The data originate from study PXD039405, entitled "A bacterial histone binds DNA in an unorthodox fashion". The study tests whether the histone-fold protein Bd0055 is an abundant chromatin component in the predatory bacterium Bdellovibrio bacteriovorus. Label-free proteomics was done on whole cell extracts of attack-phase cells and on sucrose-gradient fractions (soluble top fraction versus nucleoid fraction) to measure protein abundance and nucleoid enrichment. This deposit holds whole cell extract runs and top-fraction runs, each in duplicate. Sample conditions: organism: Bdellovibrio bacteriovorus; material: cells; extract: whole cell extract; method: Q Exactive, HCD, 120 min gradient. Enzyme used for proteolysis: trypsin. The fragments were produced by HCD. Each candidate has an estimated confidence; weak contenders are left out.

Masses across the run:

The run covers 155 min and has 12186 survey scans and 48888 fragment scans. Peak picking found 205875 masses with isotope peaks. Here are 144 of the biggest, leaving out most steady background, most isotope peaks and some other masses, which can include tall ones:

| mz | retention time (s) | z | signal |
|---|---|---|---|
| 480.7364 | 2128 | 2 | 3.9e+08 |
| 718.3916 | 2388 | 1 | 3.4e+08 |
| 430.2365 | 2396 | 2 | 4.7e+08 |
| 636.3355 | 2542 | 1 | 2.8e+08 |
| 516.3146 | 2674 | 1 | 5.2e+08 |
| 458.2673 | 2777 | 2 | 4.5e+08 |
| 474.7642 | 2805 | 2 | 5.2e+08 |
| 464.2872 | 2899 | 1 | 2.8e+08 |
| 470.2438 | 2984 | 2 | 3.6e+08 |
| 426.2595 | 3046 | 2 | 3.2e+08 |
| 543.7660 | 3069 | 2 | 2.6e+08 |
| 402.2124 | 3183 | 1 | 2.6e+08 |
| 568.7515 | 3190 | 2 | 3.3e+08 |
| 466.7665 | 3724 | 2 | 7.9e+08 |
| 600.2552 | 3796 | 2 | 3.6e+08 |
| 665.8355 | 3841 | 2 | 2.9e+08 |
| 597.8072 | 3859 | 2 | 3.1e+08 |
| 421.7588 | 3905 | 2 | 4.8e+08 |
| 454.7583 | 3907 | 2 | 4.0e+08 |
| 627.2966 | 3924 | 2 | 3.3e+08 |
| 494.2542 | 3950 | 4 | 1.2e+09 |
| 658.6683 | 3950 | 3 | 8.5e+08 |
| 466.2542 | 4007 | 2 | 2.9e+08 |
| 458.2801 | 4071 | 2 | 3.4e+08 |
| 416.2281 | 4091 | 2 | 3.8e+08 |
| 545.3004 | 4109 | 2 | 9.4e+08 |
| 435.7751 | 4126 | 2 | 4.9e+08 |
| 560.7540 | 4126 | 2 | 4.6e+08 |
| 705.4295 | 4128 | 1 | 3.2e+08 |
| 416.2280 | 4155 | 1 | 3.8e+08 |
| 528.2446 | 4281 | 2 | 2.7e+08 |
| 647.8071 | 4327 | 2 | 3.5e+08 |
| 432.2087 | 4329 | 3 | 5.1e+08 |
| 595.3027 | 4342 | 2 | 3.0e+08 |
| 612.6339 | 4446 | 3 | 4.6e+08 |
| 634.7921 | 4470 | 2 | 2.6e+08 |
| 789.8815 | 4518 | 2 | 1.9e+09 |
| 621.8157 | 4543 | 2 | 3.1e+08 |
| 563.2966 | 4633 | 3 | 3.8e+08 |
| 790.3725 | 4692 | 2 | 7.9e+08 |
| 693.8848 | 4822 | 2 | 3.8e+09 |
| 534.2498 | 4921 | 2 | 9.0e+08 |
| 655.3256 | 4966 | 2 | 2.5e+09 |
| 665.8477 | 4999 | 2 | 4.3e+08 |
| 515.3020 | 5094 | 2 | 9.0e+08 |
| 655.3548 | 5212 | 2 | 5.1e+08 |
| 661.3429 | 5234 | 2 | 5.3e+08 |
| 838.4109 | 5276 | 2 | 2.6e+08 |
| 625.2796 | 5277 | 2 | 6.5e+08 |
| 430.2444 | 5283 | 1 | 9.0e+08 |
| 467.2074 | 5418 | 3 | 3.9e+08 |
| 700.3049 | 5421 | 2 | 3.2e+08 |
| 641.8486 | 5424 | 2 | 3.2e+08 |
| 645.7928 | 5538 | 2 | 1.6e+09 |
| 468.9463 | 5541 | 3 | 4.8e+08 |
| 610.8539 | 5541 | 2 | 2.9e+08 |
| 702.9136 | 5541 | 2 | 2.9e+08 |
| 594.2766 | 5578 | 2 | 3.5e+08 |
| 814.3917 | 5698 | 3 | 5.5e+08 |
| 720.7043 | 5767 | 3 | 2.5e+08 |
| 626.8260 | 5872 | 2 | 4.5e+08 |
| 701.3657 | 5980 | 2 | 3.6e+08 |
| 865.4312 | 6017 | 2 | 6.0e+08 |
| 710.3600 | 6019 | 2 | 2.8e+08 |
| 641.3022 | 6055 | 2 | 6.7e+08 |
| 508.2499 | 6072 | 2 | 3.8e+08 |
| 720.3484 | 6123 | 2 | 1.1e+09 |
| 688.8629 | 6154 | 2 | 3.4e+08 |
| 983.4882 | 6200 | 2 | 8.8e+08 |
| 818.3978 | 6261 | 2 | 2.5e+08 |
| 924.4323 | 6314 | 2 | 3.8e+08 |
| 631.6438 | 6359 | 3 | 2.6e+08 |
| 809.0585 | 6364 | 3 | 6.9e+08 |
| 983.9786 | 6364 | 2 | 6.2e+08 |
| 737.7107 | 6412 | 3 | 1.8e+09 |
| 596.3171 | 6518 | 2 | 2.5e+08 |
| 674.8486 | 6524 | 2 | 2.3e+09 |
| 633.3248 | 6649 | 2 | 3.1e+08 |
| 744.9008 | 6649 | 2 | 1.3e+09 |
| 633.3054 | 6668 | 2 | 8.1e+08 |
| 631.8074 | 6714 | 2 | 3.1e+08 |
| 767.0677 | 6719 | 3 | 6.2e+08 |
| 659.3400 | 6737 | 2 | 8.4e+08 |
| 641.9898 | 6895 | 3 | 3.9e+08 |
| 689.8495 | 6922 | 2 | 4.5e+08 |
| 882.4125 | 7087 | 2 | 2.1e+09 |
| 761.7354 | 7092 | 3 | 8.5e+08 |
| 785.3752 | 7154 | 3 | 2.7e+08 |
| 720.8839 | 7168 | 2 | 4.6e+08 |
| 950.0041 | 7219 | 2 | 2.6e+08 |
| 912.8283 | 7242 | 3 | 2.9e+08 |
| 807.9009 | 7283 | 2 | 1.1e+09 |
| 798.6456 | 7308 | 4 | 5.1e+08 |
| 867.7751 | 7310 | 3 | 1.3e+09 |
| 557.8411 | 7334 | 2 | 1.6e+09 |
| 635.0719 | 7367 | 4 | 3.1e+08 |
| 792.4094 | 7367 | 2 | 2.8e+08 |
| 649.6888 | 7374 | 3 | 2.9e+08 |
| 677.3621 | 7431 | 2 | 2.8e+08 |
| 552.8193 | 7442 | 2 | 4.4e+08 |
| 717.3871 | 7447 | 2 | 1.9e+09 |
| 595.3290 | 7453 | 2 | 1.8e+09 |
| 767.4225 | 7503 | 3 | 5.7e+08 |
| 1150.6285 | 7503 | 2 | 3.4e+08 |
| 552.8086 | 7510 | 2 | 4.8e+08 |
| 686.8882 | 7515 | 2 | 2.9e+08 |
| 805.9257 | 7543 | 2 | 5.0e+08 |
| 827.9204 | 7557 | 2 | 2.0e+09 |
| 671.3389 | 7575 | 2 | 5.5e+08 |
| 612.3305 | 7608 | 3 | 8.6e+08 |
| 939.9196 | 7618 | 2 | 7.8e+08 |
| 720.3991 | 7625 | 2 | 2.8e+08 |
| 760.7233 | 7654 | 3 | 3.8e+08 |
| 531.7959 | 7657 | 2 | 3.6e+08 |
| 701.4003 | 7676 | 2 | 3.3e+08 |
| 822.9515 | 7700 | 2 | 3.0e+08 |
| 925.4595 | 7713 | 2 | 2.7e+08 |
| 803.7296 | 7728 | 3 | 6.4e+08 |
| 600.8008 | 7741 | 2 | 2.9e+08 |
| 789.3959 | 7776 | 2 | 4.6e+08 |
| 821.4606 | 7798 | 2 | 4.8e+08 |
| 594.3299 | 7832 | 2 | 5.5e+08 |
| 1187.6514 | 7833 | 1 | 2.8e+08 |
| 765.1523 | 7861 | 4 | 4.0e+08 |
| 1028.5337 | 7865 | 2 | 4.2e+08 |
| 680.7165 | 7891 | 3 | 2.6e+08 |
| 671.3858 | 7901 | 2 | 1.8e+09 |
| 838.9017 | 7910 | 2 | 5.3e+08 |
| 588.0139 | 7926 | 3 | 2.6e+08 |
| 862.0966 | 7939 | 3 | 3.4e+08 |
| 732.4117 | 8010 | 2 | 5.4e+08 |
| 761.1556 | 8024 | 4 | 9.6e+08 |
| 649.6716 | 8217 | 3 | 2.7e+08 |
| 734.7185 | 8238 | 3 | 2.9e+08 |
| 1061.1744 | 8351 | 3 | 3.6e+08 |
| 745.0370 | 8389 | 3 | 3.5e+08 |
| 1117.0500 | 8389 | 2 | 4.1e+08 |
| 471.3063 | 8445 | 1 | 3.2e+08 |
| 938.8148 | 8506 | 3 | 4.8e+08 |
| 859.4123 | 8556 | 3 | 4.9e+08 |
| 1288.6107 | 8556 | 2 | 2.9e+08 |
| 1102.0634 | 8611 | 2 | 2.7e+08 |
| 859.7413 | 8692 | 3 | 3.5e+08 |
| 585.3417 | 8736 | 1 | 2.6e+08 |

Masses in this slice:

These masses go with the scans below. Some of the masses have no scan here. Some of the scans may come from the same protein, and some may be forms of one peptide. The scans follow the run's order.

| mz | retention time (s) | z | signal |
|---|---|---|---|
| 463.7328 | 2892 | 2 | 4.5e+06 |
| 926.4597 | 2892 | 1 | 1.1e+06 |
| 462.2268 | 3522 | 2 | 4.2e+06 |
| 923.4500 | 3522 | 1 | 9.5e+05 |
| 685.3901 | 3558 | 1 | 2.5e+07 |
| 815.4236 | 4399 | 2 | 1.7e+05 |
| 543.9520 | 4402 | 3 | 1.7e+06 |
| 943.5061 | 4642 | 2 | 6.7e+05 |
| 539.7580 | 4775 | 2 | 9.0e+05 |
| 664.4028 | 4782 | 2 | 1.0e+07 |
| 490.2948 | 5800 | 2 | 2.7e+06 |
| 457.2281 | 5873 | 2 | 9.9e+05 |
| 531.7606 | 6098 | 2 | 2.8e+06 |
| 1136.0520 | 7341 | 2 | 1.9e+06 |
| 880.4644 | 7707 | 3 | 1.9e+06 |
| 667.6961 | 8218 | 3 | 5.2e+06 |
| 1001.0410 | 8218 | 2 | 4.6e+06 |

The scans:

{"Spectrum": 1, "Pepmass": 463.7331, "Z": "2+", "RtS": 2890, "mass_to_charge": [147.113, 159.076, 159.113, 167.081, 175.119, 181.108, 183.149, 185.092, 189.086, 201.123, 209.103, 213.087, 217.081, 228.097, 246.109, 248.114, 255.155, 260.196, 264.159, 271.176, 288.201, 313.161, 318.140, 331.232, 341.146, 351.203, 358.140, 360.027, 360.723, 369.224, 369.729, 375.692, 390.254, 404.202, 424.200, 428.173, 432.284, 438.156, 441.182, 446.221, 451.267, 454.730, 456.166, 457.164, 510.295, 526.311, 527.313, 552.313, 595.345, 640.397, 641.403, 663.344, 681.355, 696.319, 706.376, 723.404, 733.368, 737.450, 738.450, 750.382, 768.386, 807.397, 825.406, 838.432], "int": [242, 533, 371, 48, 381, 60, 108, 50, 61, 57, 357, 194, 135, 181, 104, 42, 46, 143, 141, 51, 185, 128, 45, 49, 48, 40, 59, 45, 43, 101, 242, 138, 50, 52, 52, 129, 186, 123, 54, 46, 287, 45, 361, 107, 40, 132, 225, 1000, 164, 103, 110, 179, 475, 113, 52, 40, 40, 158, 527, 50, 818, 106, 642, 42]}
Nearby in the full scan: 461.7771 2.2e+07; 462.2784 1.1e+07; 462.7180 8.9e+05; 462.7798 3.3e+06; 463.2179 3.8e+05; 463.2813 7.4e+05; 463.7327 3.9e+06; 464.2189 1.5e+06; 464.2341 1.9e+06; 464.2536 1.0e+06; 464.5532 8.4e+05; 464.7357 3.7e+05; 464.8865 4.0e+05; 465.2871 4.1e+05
Best match: TGSETYLR
Conf.: 0.99
Source protein: Protein-glutamate methylesterase/protein-glutamine glutaminase (cheB, P62635)
Fragment assignments:
y1	175.12
y2	288.20
y3	451.27
y4	552.31
y5	681.36
y6	768.39
y7	825.41
b2	159.08
b3	246.11
y2-NH3	271.18
y5-H2O	663.34
y6-H2O	750.38
y6-H2O++	375.69
y7-H2O	807.40
y7-H2O++	404.20
b3-H2O	228.10
p-H2O++	454.73
internal-SE-CO	189.09
internal-SE	217.08

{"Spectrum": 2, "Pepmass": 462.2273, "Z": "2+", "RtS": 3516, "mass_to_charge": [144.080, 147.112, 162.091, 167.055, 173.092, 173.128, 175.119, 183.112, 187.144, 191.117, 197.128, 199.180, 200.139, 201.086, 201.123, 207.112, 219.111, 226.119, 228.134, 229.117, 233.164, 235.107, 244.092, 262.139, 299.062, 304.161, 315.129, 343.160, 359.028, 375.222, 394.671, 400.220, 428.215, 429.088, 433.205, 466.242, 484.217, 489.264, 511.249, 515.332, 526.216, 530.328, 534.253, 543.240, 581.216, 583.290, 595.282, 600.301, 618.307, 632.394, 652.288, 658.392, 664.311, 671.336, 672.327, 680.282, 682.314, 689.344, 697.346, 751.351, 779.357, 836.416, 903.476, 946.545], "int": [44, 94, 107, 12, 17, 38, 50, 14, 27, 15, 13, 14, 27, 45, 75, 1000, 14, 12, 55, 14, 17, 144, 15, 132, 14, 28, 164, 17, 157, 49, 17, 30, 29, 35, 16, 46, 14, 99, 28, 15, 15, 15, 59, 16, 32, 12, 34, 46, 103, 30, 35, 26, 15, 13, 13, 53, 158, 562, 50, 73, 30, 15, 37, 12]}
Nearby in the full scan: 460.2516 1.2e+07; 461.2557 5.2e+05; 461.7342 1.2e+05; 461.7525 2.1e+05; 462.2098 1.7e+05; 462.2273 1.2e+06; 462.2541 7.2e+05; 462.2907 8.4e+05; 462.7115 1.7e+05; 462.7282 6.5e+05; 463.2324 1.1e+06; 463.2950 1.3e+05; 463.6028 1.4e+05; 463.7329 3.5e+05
Best match: SFAENLDK
Conf.: 0.99
Source protein: Protein-glutamate methylesterase/protein-glutamine glutaminase (cheB, P62635)
Fragment assignments:
y1	147.11
y2	262.14
y3	375.22
y4	489.26
y5	618.31
y6	689.34
y7	836.42
b2	235.11
y5-H2O	600.30
y6-H2O	671.34
a2	207.11
internal-AE-CO	173.09
internal-FA-CO	191.12
internal-NL-CO	200.14
internal-AE	201.09
internal-LD-CO	201.12
internal-FA	219.11
internal-NL	228.13
internal-LD	229.12
internal-EN	244.09
internal-AEN	315.13
internal-NLD	343.16
internal-AENL	428.22

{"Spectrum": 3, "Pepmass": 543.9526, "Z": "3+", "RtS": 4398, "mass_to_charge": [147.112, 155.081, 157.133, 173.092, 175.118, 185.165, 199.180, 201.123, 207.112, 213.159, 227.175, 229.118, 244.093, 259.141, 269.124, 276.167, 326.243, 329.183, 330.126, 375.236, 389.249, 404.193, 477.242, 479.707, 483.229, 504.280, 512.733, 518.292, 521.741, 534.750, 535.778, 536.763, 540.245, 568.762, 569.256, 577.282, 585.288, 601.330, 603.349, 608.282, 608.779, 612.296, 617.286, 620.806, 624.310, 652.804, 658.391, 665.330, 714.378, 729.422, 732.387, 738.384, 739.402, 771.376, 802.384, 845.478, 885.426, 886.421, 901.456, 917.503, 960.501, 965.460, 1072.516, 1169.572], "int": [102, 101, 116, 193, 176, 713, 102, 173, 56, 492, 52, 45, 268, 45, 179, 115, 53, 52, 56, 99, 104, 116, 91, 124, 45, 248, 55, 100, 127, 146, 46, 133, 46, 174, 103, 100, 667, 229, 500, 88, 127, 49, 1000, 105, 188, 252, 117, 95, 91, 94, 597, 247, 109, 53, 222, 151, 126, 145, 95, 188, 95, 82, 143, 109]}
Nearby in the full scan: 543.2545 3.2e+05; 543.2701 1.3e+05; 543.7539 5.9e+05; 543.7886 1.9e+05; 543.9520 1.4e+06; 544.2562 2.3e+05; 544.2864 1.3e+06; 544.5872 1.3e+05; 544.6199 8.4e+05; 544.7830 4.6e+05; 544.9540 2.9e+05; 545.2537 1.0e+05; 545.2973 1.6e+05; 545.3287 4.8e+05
Best match: VLIAPGNYHM[Oxidation]EITR
Conf.: 0.99
Source protein: Protein-glutamate methylesterase/protein-glutamine glutaminase (cheB, P62635)
Fragment assignments:
y1	175.12
y2	276.17
y3	389.25
y4	518.29
y5	665.33
y6	802.38
y7	965.46
y7++	483.23
y8++	540.25
y9++	568.76
y10++	617.29
y11++	652.80
b2	213.16
b3	326.24
y2-NH3	259.14
y5-CH4SO	601.33
y6-CH4SO	738.38
y7-CH4SO	901.46
y9-CH4SO	1072.52
y9-CH4SO++	536.76
y10-CH4SO	1169.57
y10-CH4SO++	585.29
y10-H2O++	608.28
y10-NH3++	608.78
y11-CH4SO++	620.81
b11-H2O++	612.30
a2	185.17
internal-PGN	269.12

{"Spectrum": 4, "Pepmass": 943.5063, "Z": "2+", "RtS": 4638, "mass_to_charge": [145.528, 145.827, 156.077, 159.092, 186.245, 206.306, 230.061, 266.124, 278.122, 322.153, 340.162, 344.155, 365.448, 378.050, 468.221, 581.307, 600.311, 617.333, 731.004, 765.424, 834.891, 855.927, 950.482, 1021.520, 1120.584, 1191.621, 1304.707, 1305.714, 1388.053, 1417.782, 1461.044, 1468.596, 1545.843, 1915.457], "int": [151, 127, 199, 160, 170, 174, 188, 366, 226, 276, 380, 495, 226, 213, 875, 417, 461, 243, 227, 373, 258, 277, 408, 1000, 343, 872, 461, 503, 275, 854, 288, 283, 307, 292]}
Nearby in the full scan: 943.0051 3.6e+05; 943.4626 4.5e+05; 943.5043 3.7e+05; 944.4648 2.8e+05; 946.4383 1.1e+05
Best match: TTHQLLAVASSTGGTEALK with an M+1 precursor
Conf.: 0.85
Source protein: Protein-glutamate methylesterase/protein-glutamine glutaminase (cheB, P62635)
Fragment assignments:
y10	950.48
y11	1021.52
y12	1120.58
y13	1191.62
y14	1304.71
y15	1417.78
y16	1545.84
b3	340.16
b4	468.22
b5	581.31
b7	765.42
b3-H2O	322.15
internal-HQ	266.12
y14 isotope	1305.71

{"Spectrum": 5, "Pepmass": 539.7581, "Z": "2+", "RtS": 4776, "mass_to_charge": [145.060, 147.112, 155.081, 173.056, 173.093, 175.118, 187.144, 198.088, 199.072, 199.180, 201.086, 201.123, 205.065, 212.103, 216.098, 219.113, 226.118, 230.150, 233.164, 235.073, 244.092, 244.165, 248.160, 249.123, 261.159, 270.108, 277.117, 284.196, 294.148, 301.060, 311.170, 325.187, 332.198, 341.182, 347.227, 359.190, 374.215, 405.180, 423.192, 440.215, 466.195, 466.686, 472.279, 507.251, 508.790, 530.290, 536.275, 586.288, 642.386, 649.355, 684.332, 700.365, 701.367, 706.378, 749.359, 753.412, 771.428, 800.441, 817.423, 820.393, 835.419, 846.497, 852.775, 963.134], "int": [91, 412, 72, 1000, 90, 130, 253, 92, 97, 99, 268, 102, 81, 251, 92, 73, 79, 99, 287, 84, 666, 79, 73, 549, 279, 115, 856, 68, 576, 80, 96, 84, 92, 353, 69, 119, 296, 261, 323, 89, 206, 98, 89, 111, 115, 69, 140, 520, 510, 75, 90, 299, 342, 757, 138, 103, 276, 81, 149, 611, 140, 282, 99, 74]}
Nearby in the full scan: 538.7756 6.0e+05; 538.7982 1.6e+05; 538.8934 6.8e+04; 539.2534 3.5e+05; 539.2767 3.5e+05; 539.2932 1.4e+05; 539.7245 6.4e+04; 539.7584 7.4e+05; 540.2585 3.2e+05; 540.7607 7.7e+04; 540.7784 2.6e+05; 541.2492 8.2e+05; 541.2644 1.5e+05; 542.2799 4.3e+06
Best match: DGAEGLLEM[Oxidation]K
Conf.: 0.99
Source protein: Protein-glutamate methylesterase/protein-glutamine glutaminase (cheB, P62635)
Fragment assignments:
y1	147.11
y2	294.15
y3	423.19
y4	536.28
y5	649.36
y6	706.38
y7	835.42
b2	173.06
b3	244.09
y2-CH4SO	230.15
y2-NH3	277.12
y3-CH4SO	359.19
y3-H2O	405.18
y4-CH4SO	472.28
y7-CH4SO	771.43
a2	145.06
a3	216.10
internal-GLL	284.20

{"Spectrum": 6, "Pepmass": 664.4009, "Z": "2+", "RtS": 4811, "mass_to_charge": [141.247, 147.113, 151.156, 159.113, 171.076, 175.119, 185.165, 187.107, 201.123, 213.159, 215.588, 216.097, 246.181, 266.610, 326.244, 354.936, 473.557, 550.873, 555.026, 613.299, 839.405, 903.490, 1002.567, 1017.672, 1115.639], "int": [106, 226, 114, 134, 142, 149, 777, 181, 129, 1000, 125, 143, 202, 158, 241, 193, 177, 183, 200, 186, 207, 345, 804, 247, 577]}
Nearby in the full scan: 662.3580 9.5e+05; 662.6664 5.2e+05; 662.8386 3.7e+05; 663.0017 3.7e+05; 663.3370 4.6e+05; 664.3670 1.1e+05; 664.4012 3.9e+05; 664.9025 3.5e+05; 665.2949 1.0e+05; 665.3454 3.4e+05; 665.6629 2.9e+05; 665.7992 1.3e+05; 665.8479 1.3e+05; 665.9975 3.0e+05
Best match: VLIVDDSAVIRK
Conf.: 0.90
Source protein: Protein-glutamate methylesterase/protein-glutamine glutaminase (cheB, P62635)
Fragment assignments:
y1	147.11
y8	903.49
y9	1002.57
y10	1115.64
b2	213.16
b3	326.24
a2	185.17

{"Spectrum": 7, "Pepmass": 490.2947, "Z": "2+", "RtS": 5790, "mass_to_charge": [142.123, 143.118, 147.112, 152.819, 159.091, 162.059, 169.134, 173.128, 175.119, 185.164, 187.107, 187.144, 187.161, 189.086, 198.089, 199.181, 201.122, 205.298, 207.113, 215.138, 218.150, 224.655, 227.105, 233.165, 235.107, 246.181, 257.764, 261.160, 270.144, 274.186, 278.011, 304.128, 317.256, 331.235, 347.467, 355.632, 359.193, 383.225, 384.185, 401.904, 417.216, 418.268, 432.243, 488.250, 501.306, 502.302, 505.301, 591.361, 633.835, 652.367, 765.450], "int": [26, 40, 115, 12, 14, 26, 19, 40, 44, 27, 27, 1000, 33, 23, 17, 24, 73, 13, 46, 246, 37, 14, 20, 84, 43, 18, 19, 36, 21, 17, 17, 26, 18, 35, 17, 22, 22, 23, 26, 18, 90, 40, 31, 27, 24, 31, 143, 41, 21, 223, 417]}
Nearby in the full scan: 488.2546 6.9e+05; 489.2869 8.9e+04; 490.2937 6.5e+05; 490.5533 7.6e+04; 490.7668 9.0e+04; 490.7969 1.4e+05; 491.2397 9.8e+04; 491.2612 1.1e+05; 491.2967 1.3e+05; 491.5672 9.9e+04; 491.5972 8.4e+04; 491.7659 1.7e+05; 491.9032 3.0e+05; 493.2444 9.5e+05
Best match: TIIFSSLAK
Conf.: 0.99
Source protein: Protein-glutamate methylesterase/protein-glutamine glutaminase (cheB, P62635)
Fragment assignments:
y1	147.11
y2	218.15
y3	331.24
y4	418.27
y5	505.30
y6	652.37
y7	765.45
y7++	383.23
b2	215.14
y2-NH3	201.12
a2	187.14
internal-FS-CO	207.11
internal-IF-CO	233.17
internal-FS	235.11
internal-IF	261.16
internal-SSLA	359.19

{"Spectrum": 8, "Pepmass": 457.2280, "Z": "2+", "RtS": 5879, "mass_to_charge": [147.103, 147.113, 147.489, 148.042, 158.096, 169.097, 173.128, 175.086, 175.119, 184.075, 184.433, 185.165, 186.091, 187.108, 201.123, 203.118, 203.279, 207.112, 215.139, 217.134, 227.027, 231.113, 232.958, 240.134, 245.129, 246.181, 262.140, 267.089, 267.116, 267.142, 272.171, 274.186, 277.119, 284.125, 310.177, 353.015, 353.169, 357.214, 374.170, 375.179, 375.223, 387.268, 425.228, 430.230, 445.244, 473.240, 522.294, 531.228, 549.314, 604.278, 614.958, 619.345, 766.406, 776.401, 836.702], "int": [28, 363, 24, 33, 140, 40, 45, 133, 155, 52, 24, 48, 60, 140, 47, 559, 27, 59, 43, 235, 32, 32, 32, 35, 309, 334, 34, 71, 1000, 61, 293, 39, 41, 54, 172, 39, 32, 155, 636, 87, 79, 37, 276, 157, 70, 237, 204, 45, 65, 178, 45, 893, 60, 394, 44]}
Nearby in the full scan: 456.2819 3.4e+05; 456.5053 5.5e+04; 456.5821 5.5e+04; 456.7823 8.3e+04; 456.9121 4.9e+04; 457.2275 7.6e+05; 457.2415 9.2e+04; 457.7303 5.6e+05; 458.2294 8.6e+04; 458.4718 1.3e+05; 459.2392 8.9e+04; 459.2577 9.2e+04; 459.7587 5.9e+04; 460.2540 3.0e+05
Best match: M[Oxidation]FPFEVK
Conf.: 0.99
Source protein: Protein-glutamate methylesterase/protein-glutamine glutaminase (cheB, P62635)
Fragment assignments:
y1	147.11
y2	246.18
y3	375.22
y4	522.29
y5	619.35
y5++	310.18
y6	766.41
y3-H2O	357.21
b2-CH4SO	231.11
b5-CH4SO	604.28
a2	267.12
p-CH4SO++	425.23
internal-PFE	374.17
internal-PFEV	473.24

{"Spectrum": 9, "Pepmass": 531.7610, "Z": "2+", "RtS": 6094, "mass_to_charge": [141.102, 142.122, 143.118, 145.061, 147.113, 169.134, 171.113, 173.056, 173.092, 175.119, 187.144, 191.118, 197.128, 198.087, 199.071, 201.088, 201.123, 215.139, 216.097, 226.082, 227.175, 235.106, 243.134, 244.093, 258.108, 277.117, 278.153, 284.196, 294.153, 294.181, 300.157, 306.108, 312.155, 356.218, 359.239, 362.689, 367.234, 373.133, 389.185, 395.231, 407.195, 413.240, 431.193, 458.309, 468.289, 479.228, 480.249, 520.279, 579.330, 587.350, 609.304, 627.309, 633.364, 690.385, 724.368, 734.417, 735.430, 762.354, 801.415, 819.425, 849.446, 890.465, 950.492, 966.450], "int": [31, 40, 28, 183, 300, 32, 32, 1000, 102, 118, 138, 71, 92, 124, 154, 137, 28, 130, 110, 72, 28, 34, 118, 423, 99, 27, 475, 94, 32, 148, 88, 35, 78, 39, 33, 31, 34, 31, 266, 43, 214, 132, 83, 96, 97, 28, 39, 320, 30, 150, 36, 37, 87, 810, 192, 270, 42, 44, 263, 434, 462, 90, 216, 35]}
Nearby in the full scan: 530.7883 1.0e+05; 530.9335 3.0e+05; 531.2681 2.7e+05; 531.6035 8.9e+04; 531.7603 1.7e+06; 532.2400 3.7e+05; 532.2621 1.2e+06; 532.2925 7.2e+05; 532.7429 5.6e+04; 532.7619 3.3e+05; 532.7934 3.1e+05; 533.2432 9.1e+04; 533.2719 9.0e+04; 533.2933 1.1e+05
Compared with scan 5, the neutral mass is about 15.99 Da lighter. Shared peaks include that scan's b2, b3 and y1. Moved by the same mass: that scan's y2 to 278.15, y3 to 407.20, y4 to 520.28, y5 to 633.36, y6 to 690.39.
Best match: DGAEGLLEMK
Conf.: 0.99
Source protein: Protein-glutamate methylesterase/protein-glutamine glutaminase (cheB, P62635)
Fragment assignments:
y1	147.11
y2	278.15
y3	407.20
y4	520.28
y5	633.36
y6	690.39
y7	819.43
y8	890.47
b2	173.06
b3	244.09
b4	373.13
y3-H2O	389.19
y7-H2O	801.42
b3-H2O	226.08
a2	145.06
a3	216.10
internal-GL-CO	143.12
internal-GL	171.11
internal-AE-CO	173.09
internal-AE	201.09
internal-LL	227.18
internal-LE	243.13
internal-GAE	258.11
internal-GLL	284.20
internal-EGL	300.16
internal-LLE	356.22
internal-EGLL	413.24
Another precursor seems to contribute: LTDFEVLAR, charge 2, m/z 532.29; its peaks: y1 175.12, b2 215.14, y3 359.24, y4 458.31, y5 587.35, y6 734.42, y7 849.45, y8 950.49

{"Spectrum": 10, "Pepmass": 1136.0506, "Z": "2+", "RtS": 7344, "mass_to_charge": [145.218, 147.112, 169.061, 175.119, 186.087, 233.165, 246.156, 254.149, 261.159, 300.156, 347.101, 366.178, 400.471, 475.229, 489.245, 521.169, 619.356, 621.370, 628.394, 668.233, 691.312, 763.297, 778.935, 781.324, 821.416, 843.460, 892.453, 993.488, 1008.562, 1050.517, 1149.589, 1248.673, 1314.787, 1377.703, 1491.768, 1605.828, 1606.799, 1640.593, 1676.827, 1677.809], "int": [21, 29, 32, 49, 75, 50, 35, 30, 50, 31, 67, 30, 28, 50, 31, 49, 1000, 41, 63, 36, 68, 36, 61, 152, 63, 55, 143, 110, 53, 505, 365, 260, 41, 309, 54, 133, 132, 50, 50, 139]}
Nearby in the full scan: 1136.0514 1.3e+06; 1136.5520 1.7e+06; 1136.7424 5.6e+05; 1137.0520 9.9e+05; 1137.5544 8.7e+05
Best match: IFSSC[Carbamidomethyl]ADIEVVGTASDPYIAR
Conf.: 0.99
Source protein: Protein-glutamate methylesterase/protein-glutamine glutaminase (cheB, P62635)
Fragment assignments:
y1	175.12
y2	246.16
y5	619.36
y7	821.42
y8	892.45
y9	993.49
y10	1050.52
y11	1149.59
y13	1377.70
y15	1605.83
b2	261.16
b7	781.32
a2	233.17
internal-ADI	300.16
internal-C[Carbamidomethyl]AD	347.10

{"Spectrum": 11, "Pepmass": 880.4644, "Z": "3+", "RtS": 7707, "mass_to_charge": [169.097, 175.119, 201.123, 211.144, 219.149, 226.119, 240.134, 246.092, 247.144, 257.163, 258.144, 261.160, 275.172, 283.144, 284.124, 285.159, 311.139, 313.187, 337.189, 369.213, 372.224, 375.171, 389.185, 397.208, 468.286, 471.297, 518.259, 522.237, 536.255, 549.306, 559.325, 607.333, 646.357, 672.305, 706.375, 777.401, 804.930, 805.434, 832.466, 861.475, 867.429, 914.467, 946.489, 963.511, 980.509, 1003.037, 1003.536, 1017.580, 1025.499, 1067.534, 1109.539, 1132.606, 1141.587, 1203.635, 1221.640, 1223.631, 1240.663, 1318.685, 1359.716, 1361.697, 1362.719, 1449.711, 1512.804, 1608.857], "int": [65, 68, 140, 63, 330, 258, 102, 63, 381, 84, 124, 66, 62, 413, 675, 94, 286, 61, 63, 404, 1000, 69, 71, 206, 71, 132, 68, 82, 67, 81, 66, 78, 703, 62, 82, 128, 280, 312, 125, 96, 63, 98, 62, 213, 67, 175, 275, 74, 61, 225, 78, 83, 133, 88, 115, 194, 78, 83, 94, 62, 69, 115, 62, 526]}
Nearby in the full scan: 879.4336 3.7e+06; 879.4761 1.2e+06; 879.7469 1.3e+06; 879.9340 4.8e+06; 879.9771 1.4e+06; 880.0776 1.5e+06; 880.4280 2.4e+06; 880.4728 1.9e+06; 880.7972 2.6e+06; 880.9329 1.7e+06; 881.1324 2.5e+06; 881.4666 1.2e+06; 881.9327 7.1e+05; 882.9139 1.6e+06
Best match: VFLSGMPADIPGTLVVQHMPPGFTK
Conf.: 0.90
Source protein: Protein-glutamate methylesterase/protein-glutamine glutaminase (cheB, P62635)
Fragment assignments:
y5	549.31
y6	646.36
y7	777.40
y8	914.47
y10	1141.59
y11	1240.66
y15	1608.86
y15++	804.93
y16++	861.48
y19++	1003.04
b2	247.14
y9-NH3	1025.50
y11-NH3	1223.63
a2	219.15
internal-LSG-H2O	240.13
internal-LSG	258.14
internal-PAD	284.12
internal-IPGT	369.21
internal-LSGM	389.19
internal-PADI	397.21
internal-PGTLV	468.29
y15++ isotope	805.43
y19++ isotope	1003.54

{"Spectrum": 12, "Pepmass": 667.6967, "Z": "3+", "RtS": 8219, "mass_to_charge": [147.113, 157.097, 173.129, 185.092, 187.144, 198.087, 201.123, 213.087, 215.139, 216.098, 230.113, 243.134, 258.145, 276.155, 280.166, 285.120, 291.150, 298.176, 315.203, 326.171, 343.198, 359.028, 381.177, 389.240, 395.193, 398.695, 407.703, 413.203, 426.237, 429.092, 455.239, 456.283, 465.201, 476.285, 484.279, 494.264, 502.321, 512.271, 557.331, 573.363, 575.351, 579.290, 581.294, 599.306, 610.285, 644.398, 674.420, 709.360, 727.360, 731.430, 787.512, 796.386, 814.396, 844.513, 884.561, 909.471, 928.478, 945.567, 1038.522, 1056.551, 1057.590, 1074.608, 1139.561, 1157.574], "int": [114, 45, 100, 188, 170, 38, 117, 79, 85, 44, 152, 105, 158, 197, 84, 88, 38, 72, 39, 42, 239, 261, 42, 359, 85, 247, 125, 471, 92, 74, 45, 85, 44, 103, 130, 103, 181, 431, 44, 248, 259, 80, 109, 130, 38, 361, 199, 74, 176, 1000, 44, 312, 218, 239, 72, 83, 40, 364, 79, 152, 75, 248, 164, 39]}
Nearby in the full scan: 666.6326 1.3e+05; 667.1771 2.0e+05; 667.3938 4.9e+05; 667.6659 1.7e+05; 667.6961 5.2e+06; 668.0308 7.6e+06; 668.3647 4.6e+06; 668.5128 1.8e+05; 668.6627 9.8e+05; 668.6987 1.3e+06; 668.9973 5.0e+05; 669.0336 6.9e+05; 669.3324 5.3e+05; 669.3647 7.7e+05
Best match: PSIDVSQSLETLSAAIIEK
Conf.: 0.99
Source protein: Protein-glutamate methylesterase/protein-glutamine glutaminase (cheB, P62635)
Fragment assignments:
y1	147.11
y2	276.16
y3	389.24
y4	502.32
y5	573.36
y6	644.40
y7	731.43
y8	844.51
y9	945.57
y10	1074.61
b2	185.09
b3	298.18
b4	413.20
b5	512.27
b6	599.31
b7	727.36
b8	814.40
b11	1157.57
y2-H2O	258.15
y10-NH3	1057.59
b3-H2O	280.17
b4-H2O	395.19
b5-H2O	494.26
b6-H2O	581.29
b7-H2O	709.36
b8-H2O	796.39
b9-H2O	909.47
b10-H2O	1038.52
b11-H2O	1139.56
a2	157.10
a5	484.28
internal-SI-CO	173.13
internal-TL-CO	187.14
internal-SQ-H2O	198.09
internal-SI	201.12
internal-TL	215.14
internal-SQ	216.10
internal-SAA	230.11
internal-LE	243.13
internal-LSAA	343.20

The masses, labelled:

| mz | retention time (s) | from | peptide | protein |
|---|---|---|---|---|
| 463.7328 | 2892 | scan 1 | TGSETYLR | cheB |
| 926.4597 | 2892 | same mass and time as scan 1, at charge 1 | TGSETYLR | cheB |
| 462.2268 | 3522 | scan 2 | SFAENLDK | cheB |
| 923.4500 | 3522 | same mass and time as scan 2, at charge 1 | SFAENLDK | cheB |
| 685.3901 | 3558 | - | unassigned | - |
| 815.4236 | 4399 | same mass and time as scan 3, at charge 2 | VLIAPGNYHM[Oxidation]EITR | cheB |
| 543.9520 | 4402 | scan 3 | VLIAPGNYHM[Oxidation]EITR | cheB |
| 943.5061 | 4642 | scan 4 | TTHQLLAVASSTGGTEALK with an M+1 precursor | cheB |
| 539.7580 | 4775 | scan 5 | DGAEGLLEM[Oxidation]K | cheB |
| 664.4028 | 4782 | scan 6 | VLIVDDSAVIRK | cheB |
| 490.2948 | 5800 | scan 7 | TIIFSSLAK | cheB |
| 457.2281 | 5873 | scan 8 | M[Oxidation]FPFEVK | cheB |
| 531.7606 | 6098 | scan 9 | DGAEGLLEMK | cheB |
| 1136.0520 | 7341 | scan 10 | IFSSC[Carbamidomethyl]ADIEVVGTASDPYIAR | cheB |
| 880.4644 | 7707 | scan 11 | VFLSGMPADIPGTLVVQHMPPGFTK | cheB |
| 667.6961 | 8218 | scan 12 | PSIDVSQSLETLSAAIIEK | cheB |
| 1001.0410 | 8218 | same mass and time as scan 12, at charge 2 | PSIDVSQSLETLSAAIIEK | cheB |

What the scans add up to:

- Scans 1, 2, 3, 4, 5, 6, 7, 8, 9, 10, 11 and 12: 11 peptides of Protein-glutamate methylesterase/protein-glutamine glutaminase (cheB, P62635). These scans cover residues 7-18, 23-43, 80-96, 109-127, 161-219, 232-245 and 293-302 of its 354 residues.